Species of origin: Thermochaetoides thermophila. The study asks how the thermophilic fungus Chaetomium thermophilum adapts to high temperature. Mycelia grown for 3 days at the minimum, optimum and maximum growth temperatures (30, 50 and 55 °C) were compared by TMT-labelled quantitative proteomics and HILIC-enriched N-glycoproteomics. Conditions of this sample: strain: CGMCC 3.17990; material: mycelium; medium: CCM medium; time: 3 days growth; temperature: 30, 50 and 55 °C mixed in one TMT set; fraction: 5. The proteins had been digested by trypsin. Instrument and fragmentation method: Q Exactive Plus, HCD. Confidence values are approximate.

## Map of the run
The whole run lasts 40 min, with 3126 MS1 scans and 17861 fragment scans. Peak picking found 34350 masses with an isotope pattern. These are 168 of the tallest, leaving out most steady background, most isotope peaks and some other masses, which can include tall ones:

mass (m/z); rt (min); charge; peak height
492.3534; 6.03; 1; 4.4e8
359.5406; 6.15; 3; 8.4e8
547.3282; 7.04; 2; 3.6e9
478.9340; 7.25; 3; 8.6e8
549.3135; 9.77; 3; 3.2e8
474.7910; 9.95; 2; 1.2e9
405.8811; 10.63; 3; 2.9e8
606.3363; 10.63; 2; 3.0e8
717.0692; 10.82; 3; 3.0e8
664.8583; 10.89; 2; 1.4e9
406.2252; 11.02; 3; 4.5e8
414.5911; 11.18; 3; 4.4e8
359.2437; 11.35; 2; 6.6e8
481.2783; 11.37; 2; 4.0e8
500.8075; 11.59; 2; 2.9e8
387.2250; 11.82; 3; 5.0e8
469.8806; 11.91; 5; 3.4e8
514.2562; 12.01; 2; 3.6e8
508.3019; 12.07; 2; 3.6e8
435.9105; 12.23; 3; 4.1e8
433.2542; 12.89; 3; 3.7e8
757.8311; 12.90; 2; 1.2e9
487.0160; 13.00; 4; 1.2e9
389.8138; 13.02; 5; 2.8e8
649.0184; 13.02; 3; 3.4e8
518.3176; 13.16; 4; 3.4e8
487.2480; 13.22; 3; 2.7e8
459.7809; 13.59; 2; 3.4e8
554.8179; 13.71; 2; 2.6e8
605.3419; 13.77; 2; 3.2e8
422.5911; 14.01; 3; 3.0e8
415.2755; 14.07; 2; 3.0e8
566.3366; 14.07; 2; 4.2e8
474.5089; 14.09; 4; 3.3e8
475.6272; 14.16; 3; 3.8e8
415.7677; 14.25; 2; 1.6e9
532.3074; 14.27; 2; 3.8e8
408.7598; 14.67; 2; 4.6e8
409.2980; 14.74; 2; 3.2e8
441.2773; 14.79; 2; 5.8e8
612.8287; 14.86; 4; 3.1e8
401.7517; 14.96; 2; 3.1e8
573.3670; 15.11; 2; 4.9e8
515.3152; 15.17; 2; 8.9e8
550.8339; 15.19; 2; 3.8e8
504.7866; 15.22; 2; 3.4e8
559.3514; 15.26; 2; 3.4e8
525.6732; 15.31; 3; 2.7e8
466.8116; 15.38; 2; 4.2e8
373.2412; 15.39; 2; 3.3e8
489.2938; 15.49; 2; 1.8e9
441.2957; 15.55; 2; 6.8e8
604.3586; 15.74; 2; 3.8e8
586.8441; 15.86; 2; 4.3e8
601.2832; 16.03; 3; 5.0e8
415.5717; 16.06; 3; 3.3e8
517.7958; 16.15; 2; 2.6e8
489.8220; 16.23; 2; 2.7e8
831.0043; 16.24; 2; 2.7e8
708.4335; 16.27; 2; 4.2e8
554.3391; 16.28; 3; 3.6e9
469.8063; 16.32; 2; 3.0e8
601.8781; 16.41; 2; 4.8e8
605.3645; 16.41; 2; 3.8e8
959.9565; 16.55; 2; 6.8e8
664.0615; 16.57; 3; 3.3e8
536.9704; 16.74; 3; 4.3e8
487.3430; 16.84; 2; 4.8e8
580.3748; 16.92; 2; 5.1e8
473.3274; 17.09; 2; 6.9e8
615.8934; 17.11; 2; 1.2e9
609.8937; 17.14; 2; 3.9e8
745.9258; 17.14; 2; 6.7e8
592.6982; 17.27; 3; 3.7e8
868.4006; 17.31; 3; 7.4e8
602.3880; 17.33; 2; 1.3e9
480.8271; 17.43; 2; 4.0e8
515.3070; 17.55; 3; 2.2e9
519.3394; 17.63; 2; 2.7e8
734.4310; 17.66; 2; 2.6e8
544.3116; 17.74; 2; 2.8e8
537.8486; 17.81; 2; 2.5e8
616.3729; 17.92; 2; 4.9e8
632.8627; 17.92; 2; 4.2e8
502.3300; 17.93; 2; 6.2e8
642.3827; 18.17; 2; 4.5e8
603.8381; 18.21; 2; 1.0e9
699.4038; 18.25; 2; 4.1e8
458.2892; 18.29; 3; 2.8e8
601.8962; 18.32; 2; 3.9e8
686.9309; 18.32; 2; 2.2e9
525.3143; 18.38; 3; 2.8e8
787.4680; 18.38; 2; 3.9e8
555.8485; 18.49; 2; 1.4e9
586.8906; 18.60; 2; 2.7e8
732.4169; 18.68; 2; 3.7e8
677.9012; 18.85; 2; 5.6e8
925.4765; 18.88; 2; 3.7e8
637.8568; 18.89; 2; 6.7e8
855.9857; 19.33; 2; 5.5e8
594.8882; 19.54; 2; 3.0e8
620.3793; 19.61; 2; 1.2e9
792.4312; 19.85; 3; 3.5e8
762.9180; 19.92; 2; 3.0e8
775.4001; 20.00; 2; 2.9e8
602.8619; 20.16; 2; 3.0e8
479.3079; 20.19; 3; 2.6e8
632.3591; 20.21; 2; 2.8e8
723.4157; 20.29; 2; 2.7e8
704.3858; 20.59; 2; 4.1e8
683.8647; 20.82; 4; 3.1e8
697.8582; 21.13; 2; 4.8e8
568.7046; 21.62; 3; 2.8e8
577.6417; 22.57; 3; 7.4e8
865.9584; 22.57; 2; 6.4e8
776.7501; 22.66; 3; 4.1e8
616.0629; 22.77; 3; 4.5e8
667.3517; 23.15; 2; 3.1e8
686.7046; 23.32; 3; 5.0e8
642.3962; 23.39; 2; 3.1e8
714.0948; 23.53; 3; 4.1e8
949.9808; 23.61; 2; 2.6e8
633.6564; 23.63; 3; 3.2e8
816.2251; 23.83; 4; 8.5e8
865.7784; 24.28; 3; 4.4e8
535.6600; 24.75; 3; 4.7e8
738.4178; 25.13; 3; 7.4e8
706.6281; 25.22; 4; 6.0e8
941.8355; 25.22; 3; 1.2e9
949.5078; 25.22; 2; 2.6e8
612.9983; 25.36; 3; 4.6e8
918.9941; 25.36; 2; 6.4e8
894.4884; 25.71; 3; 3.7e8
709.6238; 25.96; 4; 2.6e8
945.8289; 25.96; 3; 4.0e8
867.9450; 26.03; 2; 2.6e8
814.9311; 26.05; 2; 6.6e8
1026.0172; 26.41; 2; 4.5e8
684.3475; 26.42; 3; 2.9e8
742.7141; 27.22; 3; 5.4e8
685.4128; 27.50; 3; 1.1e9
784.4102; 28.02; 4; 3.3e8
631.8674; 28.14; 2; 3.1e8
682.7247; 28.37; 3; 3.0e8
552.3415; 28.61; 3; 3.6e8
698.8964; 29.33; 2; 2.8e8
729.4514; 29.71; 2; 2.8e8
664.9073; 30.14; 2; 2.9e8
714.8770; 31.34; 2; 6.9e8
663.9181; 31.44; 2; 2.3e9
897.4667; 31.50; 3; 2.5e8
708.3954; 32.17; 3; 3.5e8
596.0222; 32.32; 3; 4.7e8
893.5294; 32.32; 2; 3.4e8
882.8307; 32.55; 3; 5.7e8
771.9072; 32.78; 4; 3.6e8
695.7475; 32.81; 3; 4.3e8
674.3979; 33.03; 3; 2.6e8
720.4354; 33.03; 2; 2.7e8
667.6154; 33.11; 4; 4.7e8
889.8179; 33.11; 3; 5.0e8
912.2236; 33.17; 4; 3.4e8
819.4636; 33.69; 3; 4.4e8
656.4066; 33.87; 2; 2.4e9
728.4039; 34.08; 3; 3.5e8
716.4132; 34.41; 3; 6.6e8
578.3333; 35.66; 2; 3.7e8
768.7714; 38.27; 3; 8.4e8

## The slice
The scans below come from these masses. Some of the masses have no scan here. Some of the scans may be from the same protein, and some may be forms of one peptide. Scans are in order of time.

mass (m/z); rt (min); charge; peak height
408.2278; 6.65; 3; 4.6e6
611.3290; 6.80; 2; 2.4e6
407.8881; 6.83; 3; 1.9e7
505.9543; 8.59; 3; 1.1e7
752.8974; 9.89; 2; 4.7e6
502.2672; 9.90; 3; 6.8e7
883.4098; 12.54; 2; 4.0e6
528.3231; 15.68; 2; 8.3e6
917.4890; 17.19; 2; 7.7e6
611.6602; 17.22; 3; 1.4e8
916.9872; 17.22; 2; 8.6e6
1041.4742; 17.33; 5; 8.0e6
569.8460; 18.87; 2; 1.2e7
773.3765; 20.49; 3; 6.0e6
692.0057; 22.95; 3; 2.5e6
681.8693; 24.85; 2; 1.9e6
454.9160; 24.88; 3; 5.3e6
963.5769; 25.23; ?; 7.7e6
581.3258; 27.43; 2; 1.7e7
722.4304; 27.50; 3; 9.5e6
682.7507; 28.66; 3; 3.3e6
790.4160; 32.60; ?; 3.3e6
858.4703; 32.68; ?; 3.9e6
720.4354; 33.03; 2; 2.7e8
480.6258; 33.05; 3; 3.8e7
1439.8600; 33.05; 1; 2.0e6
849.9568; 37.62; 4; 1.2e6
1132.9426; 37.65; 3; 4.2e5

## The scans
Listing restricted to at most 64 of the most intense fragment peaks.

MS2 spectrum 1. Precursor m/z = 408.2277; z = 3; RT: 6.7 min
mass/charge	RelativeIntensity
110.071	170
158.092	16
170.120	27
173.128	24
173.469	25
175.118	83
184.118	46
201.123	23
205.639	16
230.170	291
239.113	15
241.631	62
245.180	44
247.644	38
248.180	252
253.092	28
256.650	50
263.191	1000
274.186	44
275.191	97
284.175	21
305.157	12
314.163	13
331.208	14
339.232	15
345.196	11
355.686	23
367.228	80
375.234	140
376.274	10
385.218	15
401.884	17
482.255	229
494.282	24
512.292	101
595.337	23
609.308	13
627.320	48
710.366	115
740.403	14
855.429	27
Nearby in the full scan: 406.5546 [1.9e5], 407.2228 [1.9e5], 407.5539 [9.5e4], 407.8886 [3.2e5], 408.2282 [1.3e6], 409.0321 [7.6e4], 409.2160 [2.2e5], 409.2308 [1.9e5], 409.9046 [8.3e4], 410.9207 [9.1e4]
Best match: (+229.16)-HDLDHTVR via the M+1 peak
Match confidence: probable
Annotated peaks:
110.07	H immonium
158.09	y(1)-NH3
173.13	int(TV-CO)
175.12	y(1)
184.12	b(1)(2+)
201.12	int(TV)
230.17	cleaved tag
239.11	int(HT)
241.63	b(2)(2+)
247.64	y(4)-H2O(2+)
253.09	int(DH)
256.65	y(4)(2+)
274.19	y(2)
305.16	y(5)-H2O(2+)
314.16	y(5)(2+)
339.23	a(1)
355.69	b(4)(2+)
367.23	b(1)
375.23	y(3)
401.88	parent-H2O(3+)
482.26	b(2)
494.28	y(4)-H2O
512.29	y(4)
595.34	b(3)
609.31	y(5)-H2O
627.32	y(5)
710.37	b(4)
740.40	y(6)
855.43	y(7)

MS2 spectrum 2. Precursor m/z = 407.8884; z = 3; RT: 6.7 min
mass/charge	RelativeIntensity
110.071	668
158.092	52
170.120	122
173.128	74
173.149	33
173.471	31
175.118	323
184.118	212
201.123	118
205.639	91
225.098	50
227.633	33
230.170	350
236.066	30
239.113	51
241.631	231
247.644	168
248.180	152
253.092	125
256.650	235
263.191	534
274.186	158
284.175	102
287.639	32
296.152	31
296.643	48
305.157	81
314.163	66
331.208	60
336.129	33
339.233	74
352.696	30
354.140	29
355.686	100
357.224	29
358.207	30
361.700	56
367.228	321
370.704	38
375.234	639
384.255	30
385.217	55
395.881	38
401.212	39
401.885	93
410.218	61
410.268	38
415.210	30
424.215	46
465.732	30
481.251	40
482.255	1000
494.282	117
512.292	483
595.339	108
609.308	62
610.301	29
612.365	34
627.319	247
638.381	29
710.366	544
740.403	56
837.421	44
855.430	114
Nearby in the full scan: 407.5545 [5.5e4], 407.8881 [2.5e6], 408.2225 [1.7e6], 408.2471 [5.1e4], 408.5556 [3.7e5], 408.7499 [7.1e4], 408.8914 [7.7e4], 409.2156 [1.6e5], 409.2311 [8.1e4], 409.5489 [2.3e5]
Best match: (+229.16)-HDLDHTVR
Match confidence: confident
Annotated peaks:
110.07	H immonium
158.09	y(1)-NH3
173.13	int(TV-CO)
175.12	y(1)
184.12	b(1)(2+)
201.12	int(TV)
225.10	int(DH-CO)
230.17	cleaved tag
239.11	int(HT)
241.63	b(2)(2+)
247.64	y(4)-H2O(2+)
253.09	int(DH)
256.65	y(4)(2+)
274.19	y(2)
305.16	y(5)-H2O(2+)
314.16	y(5)(2+)
336.13	int(DHT-H2O)
339.23	a(1)
354.14	int(DHT)
355.69	b(4)(2+)
357.22	y(3)-H2O
358.21	y(3)-NH3
361.70	y(6)-H2O(2+)
367.23	b(1)
370.70	y(6)(2+)
375.23	y(3)
401.89	parent-H2O(3+)
415.21	b(5)-H2O(2+)
424.22	b(5)(2+)
465.73	b(6)-H2O(2+)
482.26	b(2)
494.28	y(4)-H2O
512.29	y(4)
595.34	b(3)
609.31	y(5)-H2O
627.32	y(5)
710.37	b(4)
740.40	y(6)
837.42	y(7)-H2O
855.43	y(7)

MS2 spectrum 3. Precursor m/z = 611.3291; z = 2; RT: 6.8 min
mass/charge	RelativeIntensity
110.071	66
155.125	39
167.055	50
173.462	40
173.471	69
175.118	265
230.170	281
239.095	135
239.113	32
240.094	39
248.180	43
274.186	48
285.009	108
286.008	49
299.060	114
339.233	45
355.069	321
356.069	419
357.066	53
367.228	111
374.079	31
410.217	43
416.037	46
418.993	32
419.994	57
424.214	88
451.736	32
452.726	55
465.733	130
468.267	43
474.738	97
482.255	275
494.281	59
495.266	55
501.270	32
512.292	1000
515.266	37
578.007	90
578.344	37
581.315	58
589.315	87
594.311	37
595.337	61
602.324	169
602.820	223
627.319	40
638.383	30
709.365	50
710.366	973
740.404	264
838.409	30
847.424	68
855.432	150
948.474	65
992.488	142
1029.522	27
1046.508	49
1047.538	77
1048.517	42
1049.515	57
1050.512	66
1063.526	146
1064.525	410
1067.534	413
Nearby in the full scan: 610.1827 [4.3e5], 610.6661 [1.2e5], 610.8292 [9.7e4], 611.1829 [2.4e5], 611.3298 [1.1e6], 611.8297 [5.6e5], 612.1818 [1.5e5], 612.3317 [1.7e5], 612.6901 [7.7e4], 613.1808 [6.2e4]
The same neutral mass as scan 2, in a different charge state and at about the same time. Recurring here: that scan's b(4), b(5)(2+), y(1), y(2), y(4), y(5), y(6) and y(7).
Best match: (+229.16)-HDLDHTVR
Match confidence: confident
Annotated peaks:
110.07	H immonium
175.12	y(1)
230.17	cleaved tag
239.11	int(HT)
274.19	y(2)
339.23	a(1)
367.23	b(1)
424.21	b(5)(2+)
465.73	b(6)-H2O(2+)
474.74	b(6)(2+)
482.26	b(2)
494.28	y(4)-H2O
495.27	y(4)-NH3
512.29	y(4)
515.27	b(7)-H2O(2+)
595.34	b(3)
602.32	parent-H2O(2+)
602.82	parent-NH3(2+)
627.32	y(5)
710.37	b(4)
740.40	y(6)
838.41	y(7)-NH3
847.42	b(5)
855.43	y(7)
948.47	b(6)
1029.52	b(7)-H2O
1047.54	b(7)

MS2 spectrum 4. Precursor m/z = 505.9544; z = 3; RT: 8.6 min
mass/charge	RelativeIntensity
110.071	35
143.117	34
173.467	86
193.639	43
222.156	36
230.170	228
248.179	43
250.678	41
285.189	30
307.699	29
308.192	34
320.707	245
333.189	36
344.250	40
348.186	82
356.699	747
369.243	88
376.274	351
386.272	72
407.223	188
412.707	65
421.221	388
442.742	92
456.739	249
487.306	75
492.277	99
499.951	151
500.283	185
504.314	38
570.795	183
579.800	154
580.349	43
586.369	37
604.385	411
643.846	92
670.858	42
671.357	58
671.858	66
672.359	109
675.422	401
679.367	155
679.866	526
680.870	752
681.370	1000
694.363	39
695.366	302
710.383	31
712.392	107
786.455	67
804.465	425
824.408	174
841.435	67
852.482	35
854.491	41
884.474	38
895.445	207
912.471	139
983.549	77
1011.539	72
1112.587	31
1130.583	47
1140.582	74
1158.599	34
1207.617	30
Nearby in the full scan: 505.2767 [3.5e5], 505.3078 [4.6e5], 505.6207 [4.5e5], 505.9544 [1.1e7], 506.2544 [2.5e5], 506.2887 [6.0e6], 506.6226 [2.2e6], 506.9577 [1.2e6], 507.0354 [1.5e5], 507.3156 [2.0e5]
Best match: (+229.16)-RPNDEAVEK(+229.16)
Match confidence: confident
Annotated peaks:
193.64	b(1)(2+)
230.17	cleaved tag
348.19	b(4)-NH3(2+)
356.70	b(4)(2+)
376.27	y(1)
386.27	b(1)
412.71	b(5)-NH3(2+)
421.22	b(5)(2+)
456.74	b(6)(2+)
487.31	y(2)-H2O
499.95	parent-H2O(3+)
500.28	parent-NH3(3+)
570.80	b(8)(2+)
586.37	y(3)-H2O
604.39	y(3)
675.42	y(4)
695.37	b(4)-NH3
712.39	b(4)
786.46	y(5)-H2O
804.47	y(5)
824.41	b(5)-NH3
841.44	b(5)
884.47	a(6)
895.45	b(6)-NH3
912.47	b(6)
983.55	a(7)
1011.54	b(7)
1112.59	a(8)
1130.58	y(8)
1140.58	b(8)

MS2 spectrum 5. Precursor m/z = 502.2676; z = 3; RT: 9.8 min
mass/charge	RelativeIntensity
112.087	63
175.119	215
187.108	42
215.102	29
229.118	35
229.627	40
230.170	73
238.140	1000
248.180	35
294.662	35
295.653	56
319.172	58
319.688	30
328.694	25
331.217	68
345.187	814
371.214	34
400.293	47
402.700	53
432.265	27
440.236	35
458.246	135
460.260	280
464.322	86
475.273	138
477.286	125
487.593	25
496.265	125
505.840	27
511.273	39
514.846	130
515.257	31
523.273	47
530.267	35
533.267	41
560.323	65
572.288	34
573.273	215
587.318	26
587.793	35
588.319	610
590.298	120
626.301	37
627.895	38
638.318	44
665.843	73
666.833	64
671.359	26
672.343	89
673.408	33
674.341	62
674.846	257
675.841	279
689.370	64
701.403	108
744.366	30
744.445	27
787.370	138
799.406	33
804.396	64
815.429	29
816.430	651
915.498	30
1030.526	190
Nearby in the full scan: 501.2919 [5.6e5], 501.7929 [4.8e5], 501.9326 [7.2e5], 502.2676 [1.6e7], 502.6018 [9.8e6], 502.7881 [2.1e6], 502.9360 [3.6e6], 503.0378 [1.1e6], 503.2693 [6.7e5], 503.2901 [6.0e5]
Best match: (+229.16)-TEQIDVDSGRR
Match confidence: confident
Annotated peaks:
112.09	R-NH3 immonium
175.12	y(1)
187.11	int(DV-CO)
215.10	int(DV)
229.12	int(ID)
229.63	y(4)-NH3(2+)
230.17	cleaved tag
238.14	y(4)(2+)
295.65	y(5)(2+)
331.22	b(1)
345.19	y(6)(2+)
371.21	y(3)-NH3
402.70	y(7)(2+)
432.27	a(2)
458.25	y(4)-NH3
460.26	b(2)
475.27	y(4)
496.27	parent-H2O(3+)
523.27	y(9)(2+)
560.32	a(3)
572.29	y(5)-H2O
573.27	y(5)-NH3
587.79	y(10)(2+)
588.32	b(3)
590.30	y(5)
665.84	b(10)(2+)
671.36	y(6)-H2O
672.34	y(6)-NH3
673.41	a(4)
689.37	y(6)
701.40	b(4)
787.37	y(7)-NH3
799.41	b(5)-NH3
804.40	y(7)
816.43	b(5)
915.50	b(6)
1030.53	b(7)

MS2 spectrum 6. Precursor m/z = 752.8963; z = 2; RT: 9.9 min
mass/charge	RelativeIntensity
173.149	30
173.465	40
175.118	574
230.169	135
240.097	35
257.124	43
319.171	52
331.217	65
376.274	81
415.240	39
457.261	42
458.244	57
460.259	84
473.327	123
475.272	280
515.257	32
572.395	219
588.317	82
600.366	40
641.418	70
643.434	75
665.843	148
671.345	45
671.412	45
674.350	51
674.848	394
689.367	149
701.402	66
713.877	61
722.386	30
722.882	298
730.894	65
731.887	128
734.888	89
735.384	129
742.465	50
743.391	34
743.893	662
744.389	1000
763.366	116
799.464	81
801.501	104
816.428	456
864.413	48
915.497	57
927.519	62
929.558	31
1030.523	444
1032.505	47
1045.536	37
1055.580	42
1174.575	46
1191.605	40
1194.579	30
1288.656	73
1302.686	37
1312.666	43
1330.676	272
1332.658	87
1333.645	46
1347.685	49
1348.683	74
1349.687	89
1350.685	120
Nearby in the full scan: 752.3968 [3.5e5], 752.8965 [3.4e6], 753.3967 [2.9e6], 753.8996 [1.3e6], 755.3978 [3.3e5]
Same neutral mass as scan 5, in a different charge state and at about the same time. Shared peaks include scan 5's b(4), b(5), b(6), b(7), b(10)(2+), y(1), y(4) and y(6).
Best match: (+229.16)-TEQIDVDSGRR
Match confidence: confident
Annotated peaks:
175.12	y(1)
230.17	cleaved tag
331.22	b(1)
457.26	y(4)-H2O
458.24	y(4)-NH3
460.26	b(2)
475.27	y(4)
588.32	b(3)
665.84	b(10)(2+)
689.37	y(6)
701.40	b(4)
743.89	parent-H2O(2+)
744.39	parent-NH3(2+)
816.43	b(5)
915.50	b(6)
1030.52	b(7)
1045.54	y(9)
1174.58	b(9)
1302.69	a(10)
1312.67	b(10)-H2O
1330.68	b(10)
Apparently also in the isolation window: (+229.16)-ESTTDTPAPK(+229.16) (2+), giving y(1) 376.27, y(2) 473.33, y(4) 641.42, y(5) 742.47, b(5) 763.37, b(6) 864.41, b(8) 1032.51

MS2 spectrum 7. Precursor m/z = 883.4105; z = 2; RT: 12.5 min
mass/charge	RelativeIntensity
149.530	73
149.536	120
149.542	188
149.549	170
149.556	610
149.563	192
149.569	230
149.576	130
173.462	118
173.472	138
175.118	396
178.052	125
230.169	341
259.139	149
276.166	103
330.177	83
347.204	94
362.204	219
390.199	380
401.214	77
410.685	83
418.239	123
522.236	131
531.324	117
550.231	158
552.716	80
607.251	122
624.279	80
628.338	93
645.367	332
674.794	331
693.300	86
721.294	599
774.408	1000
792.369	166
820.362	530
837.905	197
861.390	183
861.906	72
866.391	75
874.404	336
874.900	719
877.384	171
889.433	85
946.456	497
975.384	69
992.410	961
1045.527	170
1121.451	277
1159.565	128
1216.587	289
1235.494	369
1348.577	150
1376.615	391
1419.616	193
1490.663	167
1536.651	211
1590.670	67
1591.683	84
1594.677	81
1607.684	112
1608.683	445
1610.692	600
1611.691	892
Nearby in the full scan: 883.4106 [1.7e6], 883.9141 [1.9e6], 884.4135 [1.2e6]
Best match: (+229.16)-C(+57.02)C(+57.02)GNVGDENLAATR
Match confidence: confident
Annotated peaks:
175.12	y(1)
230.17	cleaved tag
259.14	y(2)-NH3
276.17	y(2)
330.18	y(3)-NH3
347.20	y(3)
362.20	a(1)
390.20	b(1)
401.21	y(4)-NH3
418.24	y(4)
522.24	a(2)
531.32	y(5)
550.23	b(2)
607.25	b(3)
628.34	y(6)-NH3
645.37	y(6)
693.30	a(4)
721.29	b(4)
774.41	y(7)
792.37	a(5)
820.36	b(5)
874.40	parent-H2O(2+)
874.90	parent-NH3(2+)
877.38	b(6)
889.43	y(8)
946.46	y(9)
975.38	b(7)-NH3
992.41	b(7)
1045.53	y(10)
1121.45	b(8)
1159.57	y(11)
1216.59	y(12)
1235.49	b(9)
1348.58	b(10)
1376.62	y(13)
1419.62	b(11)
1490.66	b(12)

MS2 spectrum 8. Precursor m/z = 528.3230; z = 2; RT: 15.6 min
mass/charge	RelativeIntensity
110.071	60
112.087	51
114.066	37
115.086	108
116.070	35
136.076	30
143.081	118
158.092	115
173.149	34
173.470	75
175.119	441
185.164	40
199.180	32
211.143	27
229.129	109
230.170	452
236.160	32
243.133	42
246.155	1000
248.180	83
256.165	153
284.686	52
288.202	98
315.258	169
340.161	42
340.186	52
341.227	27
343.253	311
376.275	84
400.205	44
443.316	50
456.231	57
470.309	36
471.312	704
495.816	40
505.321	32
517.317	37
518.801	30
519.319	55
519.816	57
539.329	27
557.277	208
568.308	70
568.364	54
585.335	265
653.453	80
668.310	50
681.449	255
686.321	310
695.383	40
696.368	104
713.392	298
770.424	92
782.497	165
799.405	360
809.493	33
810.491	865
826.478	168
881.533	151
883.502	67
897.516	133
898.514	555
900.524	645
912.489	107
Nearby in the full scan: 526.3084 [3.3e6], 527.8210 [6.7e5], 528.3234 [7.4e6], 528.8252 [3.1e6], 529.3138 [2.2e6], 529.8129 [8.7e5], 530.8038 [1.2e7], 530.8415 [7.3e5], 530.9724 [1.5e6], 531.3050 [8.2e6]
Best match: (+229.16)-IQPLEAR
Match confidence: confident
Annotated peaks:
112.09	R-NH3 immonium
158.09	y(1)-NH3
175.12	y(1)
211.14	int(PL)
229.13	y(2)-NH3
230.17	cleaved tag
243.13	int(LE)
246.16	y(2)
315.26	a(1)
340.19	int(PLE)
343.25	b(1)
443.32	a(2)
471.31	b(2)
519.32	parent-H2O(2+)
519.82	parent-H2O(2+) iso1
568.31	y(5)-NH3
568.36	b(3)
585.34	y(5)
653.45	a(4)
681.45	b(4)
695.38	y(6)-H2O
696.37	y(6)-NH3
713.39	y(6)
782.50	a(5)
810.49	b(5)
881.53	b(6)

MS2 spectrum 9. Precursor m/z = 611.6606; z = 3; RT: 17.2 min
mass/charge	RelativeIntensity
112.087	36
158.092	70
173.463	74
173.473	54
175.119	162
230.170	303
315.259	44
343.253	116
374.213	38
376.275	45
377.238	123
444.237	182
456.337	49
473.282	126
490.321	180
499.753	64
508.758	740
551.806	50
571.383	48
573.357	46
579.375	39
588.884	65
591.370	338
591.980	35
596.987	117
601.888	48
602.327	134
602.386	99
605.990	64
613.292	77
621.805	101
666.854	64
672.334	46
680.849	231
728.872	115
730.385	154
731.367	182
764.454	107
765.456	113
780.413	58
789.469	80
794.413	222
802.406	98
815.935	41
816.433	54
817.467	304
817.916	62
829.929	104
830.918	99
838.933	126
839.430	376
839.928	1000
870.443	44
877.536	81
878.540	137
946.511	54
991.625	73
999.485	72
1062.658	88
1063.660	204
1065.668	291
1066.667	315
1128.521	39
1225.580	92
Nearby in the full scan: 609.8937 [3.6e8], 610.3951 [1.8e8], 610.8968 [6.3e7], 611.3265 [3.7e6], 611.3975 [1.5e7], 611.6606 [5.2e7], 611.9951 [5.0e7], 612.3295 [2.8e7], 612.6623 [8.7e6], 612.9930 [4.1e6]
Best match: (+229.16)-FLTPEEREEVQAR
Match confidence: confident
Annotated peaks:
112.09	R-NH3 immonium
158.09	y(1)-NH3
175.12	y(1)
230.17	cleaved tag
374.21	y(3)
377.24	b(1)
444.24	y(7)(2+)
473.28	y(4)
490.32	b(2)
499.75	y(8)-H2O(2+)
508.76	y(8)(2+)
551.81	b(7)(2+)
573.36	b(3)-H2O
591.37	b(3)
602.33	y(5)
605.99	parent-NH3(3+)
613.29	y(10)-NH3(2+)
621.81	y(10)(2+)
672.33	y(11)(2+)
680.85	b(9)(2+)
728.87	y(12)(2+)
730.39	b(10)(2+)
731.37	y(6)
789.47	a(5)
794.41	b(11)(2+)
817.47	b(5)
829.93	b(12)(2+)
870.44	y(7)-NH3
946.51	b(6)
999.49	y(8)-NH3
1128.52	y(9)-NH3
1225.58	y(10)-NH3

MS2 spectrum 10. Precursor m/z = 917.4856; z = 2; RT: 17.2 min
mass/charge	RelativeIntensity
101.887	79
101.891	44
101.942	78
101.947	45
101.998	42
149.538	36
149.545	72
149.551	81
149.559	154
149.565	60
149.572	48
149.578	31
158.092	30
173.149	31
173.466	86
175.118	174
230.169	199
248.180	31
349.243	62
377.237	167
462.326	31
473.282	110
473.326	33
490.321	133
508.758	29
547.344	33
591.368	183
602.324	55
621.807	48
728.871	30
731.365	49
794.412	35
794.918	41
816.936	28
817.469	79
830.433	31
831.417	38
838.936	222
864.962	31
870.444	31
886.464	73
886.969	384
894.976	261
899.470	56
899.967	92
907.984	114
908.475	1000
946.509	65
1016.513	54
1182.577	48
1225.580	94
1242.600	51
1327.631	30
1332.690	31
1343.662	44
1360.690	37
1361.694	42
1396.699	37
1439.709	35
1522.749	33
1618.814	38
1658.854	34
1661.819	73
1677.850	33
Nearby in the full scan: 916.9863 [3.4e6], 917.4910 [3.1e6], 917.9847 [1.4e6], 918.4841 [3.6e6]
Best match: (+229.16)-FLTPEEREEVQAR via the M+1 peak
Match confidence: confident
Annotated peaks:
158.09	y(1)-NH3
175.12	y(1)
230.17	cleaved tag
349.24	a(1)
377.24	b(1)
462.33	a(2)
473.28	y(4)
490.32	b(2)
508.76	y(8)(2+)
591.37	b(3)
602.32	y(5)
621.81	y(10)(2+)
728.87	y(12)(2+)
731.37	y(6)
794.41	b(11)(2+)
794.92	b(11)(2+) iso1
817.47	b(5)
870.44	y(7)-NH3
907.98	parent-H2O(2+)
908.48	parent-NH3(2+)
946.51	b(6)
1016.51	y(8)
1225.58	y(10)-NH3
1242.60	y(10)
1332.69	a(9)
1343.66	y(11)
1360.69	b(9)
1361.69	b(9) iso1
1439.71	y(12)-NH3
1658.85	b(12)

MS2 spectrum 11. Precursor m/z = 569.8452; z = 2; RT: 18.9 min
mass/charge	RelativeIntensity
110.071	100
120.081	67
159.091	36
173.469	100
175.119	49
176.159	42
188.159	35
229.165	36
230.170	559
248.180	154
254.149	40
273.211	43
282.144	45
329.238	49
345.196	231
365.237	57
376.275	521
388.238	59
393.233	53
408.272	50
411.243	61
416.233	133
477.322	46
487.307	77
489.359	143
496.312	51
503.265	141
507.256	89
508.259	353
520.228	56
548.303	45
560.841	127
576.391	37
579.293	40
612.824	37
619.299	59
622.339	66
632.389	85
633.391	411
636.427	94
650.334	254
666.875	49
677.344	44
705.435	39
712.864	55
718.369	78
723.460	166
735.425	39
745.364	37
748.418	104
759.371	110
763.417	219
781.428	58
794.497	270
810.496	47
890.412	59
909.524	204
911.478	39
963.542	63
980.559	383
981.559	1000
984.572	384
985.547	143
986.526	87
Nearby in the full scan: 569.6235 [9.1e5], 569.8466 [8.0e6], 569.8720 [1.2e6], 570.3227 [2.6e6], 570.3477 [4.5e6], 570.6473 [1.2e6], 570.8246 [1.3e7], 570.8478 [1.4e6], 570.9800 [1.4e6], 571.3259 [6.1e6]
Best match: no confident match

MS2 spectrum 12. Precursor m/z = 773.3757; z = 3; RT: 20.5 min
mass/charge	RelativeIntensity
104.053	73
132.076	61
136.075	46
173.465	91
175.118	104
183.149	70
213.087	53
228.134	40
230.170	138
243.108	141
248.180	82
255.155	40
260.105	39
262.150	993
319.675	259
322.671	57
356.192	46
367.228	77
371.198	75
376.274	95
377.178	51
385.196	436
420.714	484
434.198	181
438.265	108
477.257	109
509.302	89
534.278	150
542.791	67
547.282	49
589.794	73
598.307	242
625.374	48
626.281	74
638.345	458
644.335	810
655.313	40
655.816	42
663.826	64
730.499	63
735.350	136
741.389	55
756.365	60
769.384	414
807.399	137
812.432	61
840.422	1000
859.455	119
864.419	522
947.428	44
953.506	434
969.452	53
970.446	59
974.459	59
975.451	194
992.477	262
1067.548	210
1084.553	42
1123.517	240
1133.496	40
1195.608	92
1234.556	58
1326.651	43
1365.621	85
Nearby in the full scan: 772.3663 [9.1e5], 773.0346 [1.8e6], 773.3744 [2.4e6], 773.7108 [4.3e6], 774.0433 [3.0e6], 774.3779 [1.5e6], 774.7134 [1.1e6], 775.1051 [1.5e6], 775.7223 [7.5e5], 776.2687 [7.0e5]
Best match: (+229.16)-HAAEMAINQMQGYPIGN(+0.98)SR
Match confidence: confident
Annotated peaks:
104.05	M immonium
136.08	Y immonium
175.12	y(1)
228.13	int(IN)
230.17	cleaved tag
243.11	int(NQ)
255.16	b(3)(2+)
260.11	int(QM)
262.15	y(2)
319.68	b(4)(2+)
322.67	y(6)(2+)
356.19	int(INQ)
367.23	b(1)
377.18	y(3)
385.20	b(5)(2+)
420.71	b(6)(2+)
434.20	y(4)
438.27	b(2)
477.26	b(7)(2+)
509.30	b(3)
534.28	b(8)(2+)
547.28	y(5)
589.79	b(9)-NH3(2+)
598.31	b(9)(2+)
638.35	b(4)
644.34	y(6)
655.31	b(10)-NH3(2+)
655.82	b(10)-NH3(2+) iso1
663.83	b(10)(2+)
741.39	a(5)
756.37	b(12)(2+)
769.38	b(5)
807.40	y(7)
812.43	a(6)
840.42	b(6)
864.42	y(8)
953.51	b(7)
974.46	y(9)-H2O
975.45	y(9)-NH3
992.48	y(9)
1067.55	b(8)
1123.52	y(10)
1195.61	b(9)
1234.56	y(11)-NH3
1326.65	b(10)
1365.62	y(12)

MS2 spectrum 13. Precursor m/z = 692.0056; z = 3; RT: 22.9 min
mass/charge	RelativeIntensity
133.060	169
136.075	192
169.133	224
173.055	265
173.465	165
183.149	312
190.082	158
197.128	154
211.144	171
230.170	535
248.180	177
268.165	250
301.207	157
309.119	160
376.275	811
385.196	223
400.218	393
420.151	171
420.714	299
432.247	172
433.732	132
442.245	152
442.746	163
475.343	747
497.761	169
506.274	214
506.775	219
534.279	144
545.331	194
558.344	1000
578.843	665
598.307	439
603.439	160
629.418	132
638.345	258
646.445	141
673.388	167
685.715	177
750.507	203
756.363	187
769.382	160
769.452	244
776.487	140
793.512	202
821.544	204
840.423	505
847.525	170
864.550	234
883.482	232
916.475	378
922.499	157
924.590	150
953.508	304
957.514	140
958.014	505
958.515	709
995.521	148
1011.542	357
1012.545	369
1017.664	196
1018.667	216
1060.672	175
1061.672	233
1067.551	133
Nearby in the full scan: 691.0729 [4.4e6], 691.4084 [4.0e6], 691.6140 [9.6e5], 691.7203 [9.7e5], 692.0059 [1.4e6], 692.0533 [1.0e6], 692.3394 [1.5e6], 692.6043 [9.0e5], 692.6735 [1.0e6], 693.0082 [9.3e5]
Compared with scan 12, this peptide measures about 244.11 Da lighter. Recurring here: that scan's b(5)(2+), b(6), b(6)(2+), b(7), b(8), b(8)(2+), b(9)(2+) and b(12)(2+). Shifted by that mass: scan 12's y(4) to 190.08 (y(2) here), y(6) to 400.22 (y(4) here).
Best match: (+229.16)-HAAEMAINQMQGYPIGN
Match confidence: confident
Annotated peaks:
133.06	y(1)
136.08	Y immonium
173.06	y(2)-NH3
190.08	y(2)
230.17	cleaved tag
268.17	int(PIG)
385.20	b(5)(2+)
400.22	y(4)
420.71	b(6)(2+)
534.28	b(8)(2+)
598.31	b(9)(2+)
638.35	b(4)
756.36	b(12)(2+)
769.38	b(5)
840.42	b(6)
953.51	b(7)
1067.55	b(8)

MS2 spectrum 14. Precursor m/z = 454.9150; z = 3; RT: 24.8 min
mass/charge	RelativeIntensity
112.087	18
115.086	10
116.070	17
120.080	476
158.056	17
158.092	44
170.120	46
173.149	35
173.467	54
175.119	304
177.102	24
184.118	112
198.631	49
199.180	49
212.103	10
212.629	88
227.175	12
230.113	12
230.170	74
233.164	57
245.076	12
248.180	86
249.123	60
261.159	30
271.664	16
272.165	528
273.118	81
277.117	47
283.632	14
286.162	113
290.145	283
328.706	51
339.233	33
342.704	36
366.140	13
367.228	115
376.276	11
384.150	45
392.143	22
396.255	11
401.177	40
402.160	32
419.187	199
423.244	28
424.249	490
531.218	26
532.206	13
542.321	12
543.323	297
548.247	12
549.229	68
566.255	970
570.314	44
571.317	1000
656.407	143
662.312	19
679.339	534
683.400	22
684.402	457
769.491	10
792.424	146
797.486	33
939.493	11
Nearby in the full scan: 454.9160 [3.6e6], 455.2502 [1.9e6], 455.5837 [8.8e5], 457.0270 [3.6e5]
Best match: (+229.16)-HGFLIFEDR
Match confidence: confident
Annotated peaks:
112.09	R-NH3 immonium
120.08	F immonium
158.09	y(1)-NH3
175.12	y(1)
184.12	b(1)(2+)
199.18	int(LI-CO)
212.63	b(2)(2+)
227.18	int(LI)
230.17	cleaved tag
233.16	int(FL-CO)
245.08	int(ED)
249.12	int(FE-CO)
261.16	int(FL)
273.12	y(2)-NH3
277.12	int(FE)
283.63	y(4)(2+)
286.16	b(3)(2+)
290.15	y(2)
339.23	a(1)
342.70	b(4)(2+)
367.23	b(1)
392.14	int(FED)
396.26	a(2)
401.18	y(3)-H2O
402.16	y(3)-NH3
419.19	y(3)
424.25	b(2)
543.32	a(3)
548.25	y(4)-H2O
549.23	y(4)-NH3
566.26	y(4)
571.32	b(3)
656.41	a(4)
662.31	y(5)-NH3
679.34	y(5)
684.40	b(4)
769.49	a(5)
792.42	y(6)
797.49	b(5)
939.49	y(7)

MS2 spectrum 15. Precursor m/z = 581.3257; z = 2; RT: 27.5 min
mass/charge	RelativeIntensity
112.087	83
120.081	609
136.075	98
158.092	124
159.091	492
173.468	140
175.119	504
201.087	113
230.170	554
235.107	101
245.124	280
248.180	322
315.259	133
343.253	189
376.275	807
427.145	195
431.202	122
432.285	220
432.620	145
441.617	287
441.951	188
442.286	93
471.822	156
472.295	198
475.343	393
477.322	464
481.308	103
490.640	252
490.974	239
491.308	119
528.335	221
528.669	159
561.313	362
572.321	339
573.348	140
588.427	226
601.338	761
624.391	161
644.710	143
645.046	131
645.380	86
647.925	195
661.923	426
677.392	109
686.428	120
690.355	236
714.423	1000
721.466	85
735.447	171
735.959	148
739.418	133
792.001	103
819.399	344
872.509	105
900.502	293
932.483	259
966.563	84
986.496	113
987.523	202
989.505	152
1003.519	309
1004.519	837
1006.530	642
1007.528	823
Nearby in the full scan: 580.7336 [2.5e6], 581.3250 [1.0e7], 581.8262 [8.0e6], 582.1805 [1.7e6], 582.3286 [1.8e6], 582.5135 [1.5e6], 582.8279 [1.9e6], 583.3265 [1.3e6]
Best match: (+229.16)-LEELWSR
Match confidence: confident
Annotated peaks:
112.09	R-NH3 immonium
158.09	y(1)-NH3
159.09	W immonium
175.12	y(1)
230.17	cleaved tag
245.12	y(2)-NH3
315.26	a(1)
343.25	b(1)
431.20	y(3)-NH3
472.30	b(2)
561.31	y(4)
572.32	parent-H2O(2+)
573.35	a(3)
601.34	b(3)
686.43	a(4)
690.36	y(5)
714.42	b(4)
819.40	y(6)
872.51	a(5)
900.50	b(5)

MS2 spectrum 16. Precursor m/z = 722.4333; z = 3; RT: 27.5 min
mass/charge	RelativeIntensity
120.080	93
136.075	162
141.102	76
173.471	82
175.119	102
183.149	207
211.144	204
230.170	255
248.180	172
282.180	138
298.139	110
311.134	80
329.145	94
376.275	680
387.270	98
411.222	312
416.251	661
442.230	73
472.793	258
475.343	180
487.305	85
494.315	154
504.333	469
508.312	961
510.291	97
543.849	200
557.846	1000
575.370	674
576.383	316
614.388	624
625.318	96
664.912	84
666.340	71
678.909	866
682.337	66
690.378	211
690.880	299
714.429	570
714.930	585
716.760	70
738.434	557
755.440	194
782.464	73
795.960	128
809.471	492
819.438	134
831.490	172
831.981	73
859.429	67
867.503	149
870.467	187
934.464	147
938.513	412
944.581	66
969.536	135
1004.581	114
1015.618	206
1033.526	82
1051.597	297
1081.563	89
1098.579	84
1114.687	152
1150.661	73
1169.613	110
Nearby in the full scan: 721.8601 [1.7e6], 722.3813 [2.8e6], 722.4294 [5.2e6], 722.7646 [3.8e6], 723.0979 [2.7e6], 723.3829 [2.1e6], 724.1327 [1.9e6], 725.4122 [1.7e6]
Best match: (+229.16)-K(+229.16)EDLAVLEAYAQK(+229.16)
Match confidence: probable
Annotated peaks:
136.08	Y immonium
230.17	cleaved tag
376.28	y(1)
416.25	b(3)(2+)
472.79	b(4)(2+)
487.31	y(2)-NH3
504.33	y(2)
508.31	b(5)(2+)
557.85	b(6)(2+)
575.37	y(3)
614.39	b(7)(2+)
678.91	b(8)(2+)
714.43	b(9)(2+)
714.93	b(9)(2+) iso1
716.76	parent-NH3(3+)
738.43	y(4)
795.96	b(10)(2+)
809.47	y(5)
831.49	b(3)
938.51	y(6)
944.58	b(4)
1015.62	b(5)
1051.60	y(7)
1114.69	b(6)
1150.66	y(8)

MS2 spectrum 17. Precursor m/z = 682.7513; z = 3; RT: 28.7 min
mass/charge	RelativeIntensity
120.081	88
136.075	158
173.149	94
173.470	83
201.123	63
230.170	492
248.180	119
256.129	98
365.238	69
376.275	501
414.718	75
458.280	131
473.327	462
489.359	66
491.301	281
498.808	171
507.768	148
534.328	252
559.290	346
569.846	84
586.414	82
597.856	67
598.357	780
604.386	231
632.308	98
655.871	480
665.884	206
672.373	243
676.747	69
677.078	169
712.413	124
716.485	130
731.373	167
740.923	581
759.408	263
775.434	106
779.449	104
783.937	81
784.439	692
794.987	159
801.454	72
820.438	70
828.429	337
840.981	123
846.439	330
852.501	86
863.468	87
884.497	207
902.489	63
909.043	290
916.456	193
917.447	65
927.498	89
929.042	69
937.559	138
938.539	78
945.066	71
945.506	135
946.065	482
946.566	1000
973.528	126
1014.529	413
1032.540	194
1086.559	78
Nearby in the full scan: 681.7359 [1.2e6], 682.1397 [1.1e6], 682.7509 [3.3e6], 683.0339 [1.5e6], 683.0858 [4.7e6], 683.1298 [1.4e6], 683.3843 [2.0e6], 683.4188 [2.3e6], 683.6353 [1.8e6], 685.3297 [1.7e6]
Best match: (+229.16)-LDTLEK(+229.16)D(+57.02)LNLK(+229.16)
Match confidence: possible
Annotated peaks:
230.17	cleaved tag
376.28	y(1)
458.28	b(2)
489.36	y(2)
665.88	b(7)(2+)
676.75	parent-H2O(3+)
677.08	parent-NH3(3+)
716.49	y(4)
779.45	b(9)(2+)
794.99	y(9)(2+)
801.45	b(5)
852.50	y(10)(2+)

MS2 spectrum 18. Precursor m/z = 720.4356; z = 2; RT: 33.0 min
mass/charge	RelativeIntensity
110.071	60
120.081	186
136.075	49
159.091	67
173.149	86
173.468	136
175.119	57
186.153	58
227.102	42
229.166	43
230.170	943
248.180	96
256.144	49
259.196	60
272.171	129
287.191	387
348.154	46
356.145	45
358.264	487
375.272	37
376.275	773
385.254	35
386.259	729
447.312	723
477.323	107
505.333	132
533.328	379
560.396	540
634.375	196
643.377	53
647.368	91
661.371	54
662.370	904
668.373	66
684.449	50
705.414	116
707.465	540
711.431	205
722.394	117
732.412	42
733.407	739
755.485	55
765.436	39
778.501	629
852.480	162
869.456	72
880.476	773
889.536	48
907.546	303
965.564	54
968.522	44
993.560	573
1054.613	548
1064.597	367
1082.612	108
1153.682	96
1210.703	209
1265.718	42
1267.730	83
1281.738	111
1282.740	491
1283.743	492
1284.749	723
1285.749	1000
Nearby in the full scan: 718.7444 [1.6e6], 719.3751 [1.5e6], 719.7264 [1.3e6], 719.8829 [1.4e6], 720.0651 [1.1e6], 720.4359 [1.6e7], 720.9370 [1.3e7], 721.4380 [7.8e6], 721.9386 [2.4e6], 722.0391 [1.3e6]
Best match: (+229.16)-GVFEAFLAK(+229.16)
Match confidence: confident
Annotated peaks:
120.08	F immonium
230.17	cleaved tag
259.20	a(1)
287.19	b(1)
348.15	int(FEA)
358.26	a(2)
376.28	y(1)
386.26	b(2)
447.31	y(2)
505.33	a(3)
533.33	b(3)
560.40	y(3)
634.38	a(4)
662.37	b(4)
705.41	a(5)
707.47	y(4)
711.43	parent-H2O(2+)
733.41	b(5)
778.50	y(5)
852.48	a(6)
880.48	b(6)
889.54	y(6)-H2O
907.55	y(6)
965.56	a(7)
993.56	b(7)
1054.61	y(7)
1064.60	b(8)
1153.68	y(8)

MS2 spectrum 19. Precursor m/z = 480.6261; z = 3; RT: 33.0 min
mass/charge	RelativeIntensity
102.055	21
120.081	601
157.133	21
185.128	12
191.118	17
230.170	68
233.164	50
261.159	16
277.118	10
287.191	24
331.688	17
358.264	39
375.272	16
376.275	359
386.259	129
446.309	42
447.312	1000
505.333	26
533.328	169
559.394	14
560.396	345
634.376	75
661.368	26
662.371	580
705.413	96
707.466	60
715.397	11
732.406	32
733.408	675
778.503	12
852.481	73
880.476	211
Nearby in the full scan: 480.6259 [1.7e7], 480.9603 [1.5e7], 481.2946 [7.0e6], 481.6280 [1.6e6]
Same neutral mass as scan 18, at another charge and at about the same time. Recurring here: that scan's b(4), b(5), b(6), y(1), y(2), y(3), y(4) and y(5).
Best match: (+229.16)-GVFEAFLAK(+229.16)
Match confidence: confident
Annotated peaks:
102.06	E immonium
120.08	F immonium
157.13	int(LA-CO)
185.13	int(LA)
230.17	cleaved tag
233.16	int(FL-CO)
261.16	int(FL)
277.12	int(FE)
287.19	b(1)
358.26	a(2)
376.28	y(1)
386.26	b(2)
447.31	y(2)
505.33	a(3)
533.33	b(3)
560.40	y(3)
634.38	a(4)
662.37	b(4)
705.41	a(5)
707.47	y(4)
715.40	b(5)-H2O
733.41	b(5)
778.50	y(5)
852.48	a(6)
880.48	b(6)

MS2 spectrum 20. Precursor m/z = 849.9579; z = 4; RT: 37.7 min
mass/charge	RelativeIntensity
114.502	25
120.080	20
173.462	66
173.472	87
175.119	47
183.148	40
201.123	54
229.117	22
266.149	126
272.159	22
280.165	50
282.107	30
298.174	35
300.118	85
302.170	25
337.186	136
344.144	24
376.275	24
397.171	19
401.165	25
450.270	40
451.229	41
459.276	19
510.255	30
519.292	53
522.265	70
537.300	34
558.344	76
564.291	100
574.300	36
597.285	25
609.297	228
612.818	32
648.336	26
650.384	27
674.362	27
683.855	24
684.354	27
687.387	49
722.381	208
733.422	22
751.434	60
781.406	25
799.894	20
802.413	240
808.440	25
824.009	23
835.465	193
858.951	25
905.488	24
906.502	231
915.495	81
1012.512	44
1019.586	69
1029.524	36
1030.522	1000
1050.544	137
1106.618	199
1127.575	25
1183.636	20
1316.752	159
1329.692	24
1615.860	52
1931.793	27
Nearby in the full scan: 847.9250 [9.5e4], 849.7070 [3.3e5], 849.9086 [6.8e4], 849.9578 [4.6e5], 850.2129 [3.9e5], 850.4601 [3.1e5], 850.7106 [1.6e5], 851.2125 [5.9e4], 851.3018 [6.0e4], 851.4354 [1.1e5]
Best match: (+229.16)-GATVEDLDPPAALSLTPSDPISLALLSAFER via the M+1 peak
Match confidence: confident
Annotated peaks:
120.08	F immonium
175.12	y(1)
201.12	int(TV)
229.12	int(VE)
266.15	int(PPA)
272.16	int(ATV)
280.17	int(PIS-H2O)
282.11	int(PSD-H2O)
298.17	int(PIS)
300.12	int(PSD)
302.17	int(SLT)
337.19	int(PPAA)
344.14	int(VED)
397.17	int(PSDP)
401.17	int(TPSD)
450.27	int(PPAAL)
451.23	y(3)
459.28	b(3)
510.26	int(PSDPI)
522.27	y(4)
537.30	int(PPAALS)
558.34	b(4)
597.29	int(PSDPIS)
609.30	y(5)
687.39	b(5)
722.38	y(6)
802.41	b(6)
808.44	y(15)(2+)
835.47	y(7)
906.50	y(8)
915.50	b(7)
1012.51	b(8)-H2O
1019.59	y(9)
1030.52	b(8)
1106.62	y(10)
1127.58	b(9)
1316.75	y(12)
1615.86	y(15)

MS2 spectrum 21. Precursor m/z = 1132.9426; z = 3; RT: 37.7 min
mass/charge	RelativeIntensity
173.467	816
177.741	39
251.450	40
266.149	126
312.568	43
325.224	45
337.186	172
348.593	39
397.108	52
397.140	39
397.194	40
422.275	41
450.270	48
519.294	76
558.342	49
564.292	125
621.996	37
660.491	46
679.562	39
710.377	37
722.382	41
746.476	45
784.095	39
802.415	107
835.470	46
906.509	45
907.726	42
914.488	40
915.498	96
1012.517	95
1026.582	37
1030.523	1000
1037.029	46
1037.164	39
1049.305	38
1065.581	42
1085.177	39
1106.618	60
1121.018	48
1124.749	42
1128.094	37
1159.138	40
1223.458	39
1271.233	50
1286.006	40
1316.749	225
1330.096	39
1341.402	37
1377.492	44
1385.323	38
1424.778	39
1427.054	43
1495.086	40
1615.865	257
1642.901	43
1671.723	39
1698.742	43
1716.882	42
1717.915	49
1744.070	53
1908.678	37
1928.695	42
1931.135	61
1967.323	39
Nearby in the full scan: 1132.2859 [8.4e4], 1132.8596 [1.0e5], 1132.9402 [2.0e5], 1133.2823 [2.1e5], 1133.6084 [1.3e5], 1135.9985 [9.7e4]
Best match: (+229.16)-GATVEDLDPPAALSLTPSDPISLALLSAFER via the M+1 peak
Match confidence: probable
Annotated peaks:
266.15	int(PPA)
337.19	int(PPAA)
450.27	int(PPAAL)
558.34	b(4)
722.38	y(6)
802.42	b(6)
835.47	y(7)
906.51	y(8)
915.50	b(7)
1012.52	b(8)-H2O
1030.52	b(8)
1106.62	y(10)
1316.75	y(12)
1615.87	y(15)

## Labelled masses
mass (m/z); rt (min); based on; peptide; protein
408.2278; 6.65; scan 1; (+229.16)-HDLDHTVR via the M+1 peak; NUP57
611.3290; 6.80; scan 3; (+229.16)-HDLDHTVR; NUP57
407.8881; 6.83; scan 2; (+229.16)-HDLDHTVR; NUP57
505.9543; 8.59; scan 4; (+229.16)-RPNDEAVEK(+229.16); MMS19 nucleotide excision repair protein (G0S092)
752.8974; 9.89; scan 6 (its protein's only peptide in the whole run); (+229.16)-TEQIDVDSGRR; Amino acid permease/ SLC12A domain-containing protein (G0RZ58) (rests on one peptide)
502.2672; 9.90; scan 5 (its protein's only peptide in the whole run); (+229.16)-TEQIDVDSGRR; Amino acid permease/ SLC12A domain-containing protein (G0RZ58) (rests on one peptide)
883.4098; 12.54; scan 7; (+229.16)-C(+57.02)C(+57.02)GNVGDENLAATR; MMS19 nucleotide excision repair protein (G0S092)
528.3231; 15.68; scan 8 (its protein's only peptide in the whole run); (+229.16)-IQPLEAR; MLP1 (rests on one peptide)
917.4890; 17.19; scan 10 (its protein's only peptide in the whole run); (+229.16)-FLTPEEREEVQAR via the M+1 peak; Putative nicotinamide mononucleotide transmembrane transporter protein (G0SD11) (rests on one peptide)
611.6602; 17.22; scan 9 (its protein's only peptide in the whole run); (+229.16)-FLTPEEREEVQAR; Putative nicotinamide mononucleotide transmembrane transporter protein (G0SD11) (rests on one peptide)
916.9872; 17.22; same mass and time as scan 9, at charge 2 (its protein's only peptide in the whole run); (+229.16)-FLTPEEREEVQAR; Putative nicotinamide mononucleotide transmembrane transporter protein (G0SD11) (rests on one peptide)
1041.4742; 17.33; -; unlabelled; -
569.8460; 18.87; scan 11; unlabelled; -
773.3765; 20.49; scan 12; (+229.16)-HAAEMAINQMQGYPIGN(+0.98)SR; RRM domain-containing protein (G0SC42)
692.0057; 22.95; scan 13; (+229.16)-HAAEMAINQMQGYPIGN; RRM domain-containing protein (G0SC42)
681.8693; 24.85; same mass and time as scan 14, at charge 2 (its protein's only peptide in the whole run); (+229.16)-HGFLIFEDR; Orotidine 5'-phosphate decarboxylase (G0RYJ1) (rests on one peptide)
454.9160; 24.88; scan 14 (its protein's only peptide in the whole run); (+229.16)-HGFLIFEDR; Orotidine 5'-phosphate decarboxylase (G0RYJ1) (rests on one peptide)
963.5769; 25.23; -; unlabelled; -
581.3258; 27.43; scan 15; (+229.16)-LEELWSR; NUP57
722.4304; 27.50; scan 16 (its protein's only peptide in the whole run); (+229.16)-K(+229.16)EDLAVLEAYAQK(+229.16); NEDD8-activating enzyme E1 regulatory subunit (G0S5W2) (rests on one peptide)
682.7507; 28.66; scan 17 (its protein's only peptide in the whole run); (+229.16)-LDTLEK(+229.16)D(+57.02)LNLK(+229.16) (only a guess); Putative nicotinamide mononucleotide transmembrane transporter protein (G0SD11), if the peptide is right (rests on one peptide)
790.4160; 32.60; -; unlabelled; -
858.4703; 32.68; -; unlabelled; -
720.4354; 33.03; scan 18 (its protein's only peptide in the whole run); (+229.16)-GVFEAFLAK(+229.16); Putative farnesyl pyrophosphate protein (G0S7R8) (rests on one peptide)
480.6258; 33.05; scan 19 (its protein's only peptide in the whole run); (+229.16)-GVFEAFLAK(+229.16); Putative farnesyl pyrophosphate protein (G0S7R8) (rests on one peptide)
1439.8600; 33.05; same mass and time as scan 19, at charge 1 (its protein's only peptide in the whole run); (+229.16)-GVFEAFLAK(+229.16); Putative farnesyl pyrophosphate protein (G0S7R8) (rests on one peptide)
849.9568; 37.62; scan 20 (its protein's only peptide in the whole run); (+229.16)-GATVEDLDPPAALSLTPSDPISLALLSAFER via the M+1 peak; Cystathionine beta-synthase-like protein (G0SDY2) (rests on one peptide)
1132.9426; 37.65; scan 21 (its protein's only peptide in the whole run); (+229.16)-GATVEDLDPPAALSLTPSDPISLALLSAFER via the M+1 peak; Cystathionine beta-synthase-like protein (G0SDY2) (rests on one peptide)

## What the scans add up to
- Scans 1, 2, 3 and 15: 2 peptides of Nucleoporin NUP57 (NUP57, G0S0R2, Chaetomium thermophilum). These scans cover residues 180-187 and 246-252 of its 326 residues.
- Scans 4 and 7: 2 peptides of MMS19 nucleotide excision repair protein (CTHT_0009200, G0S092, Chaetomium thermophilum). These scans cover residues 840-848 and 1155-1168 of its 1228 residues.
- Scans 12 and 13: 2 peptides of RRM domain-containing protein (CTHT_0055850, G0SC42, Chaetomium thermophilum). These scans cover residues 315-333 of its 393 residues.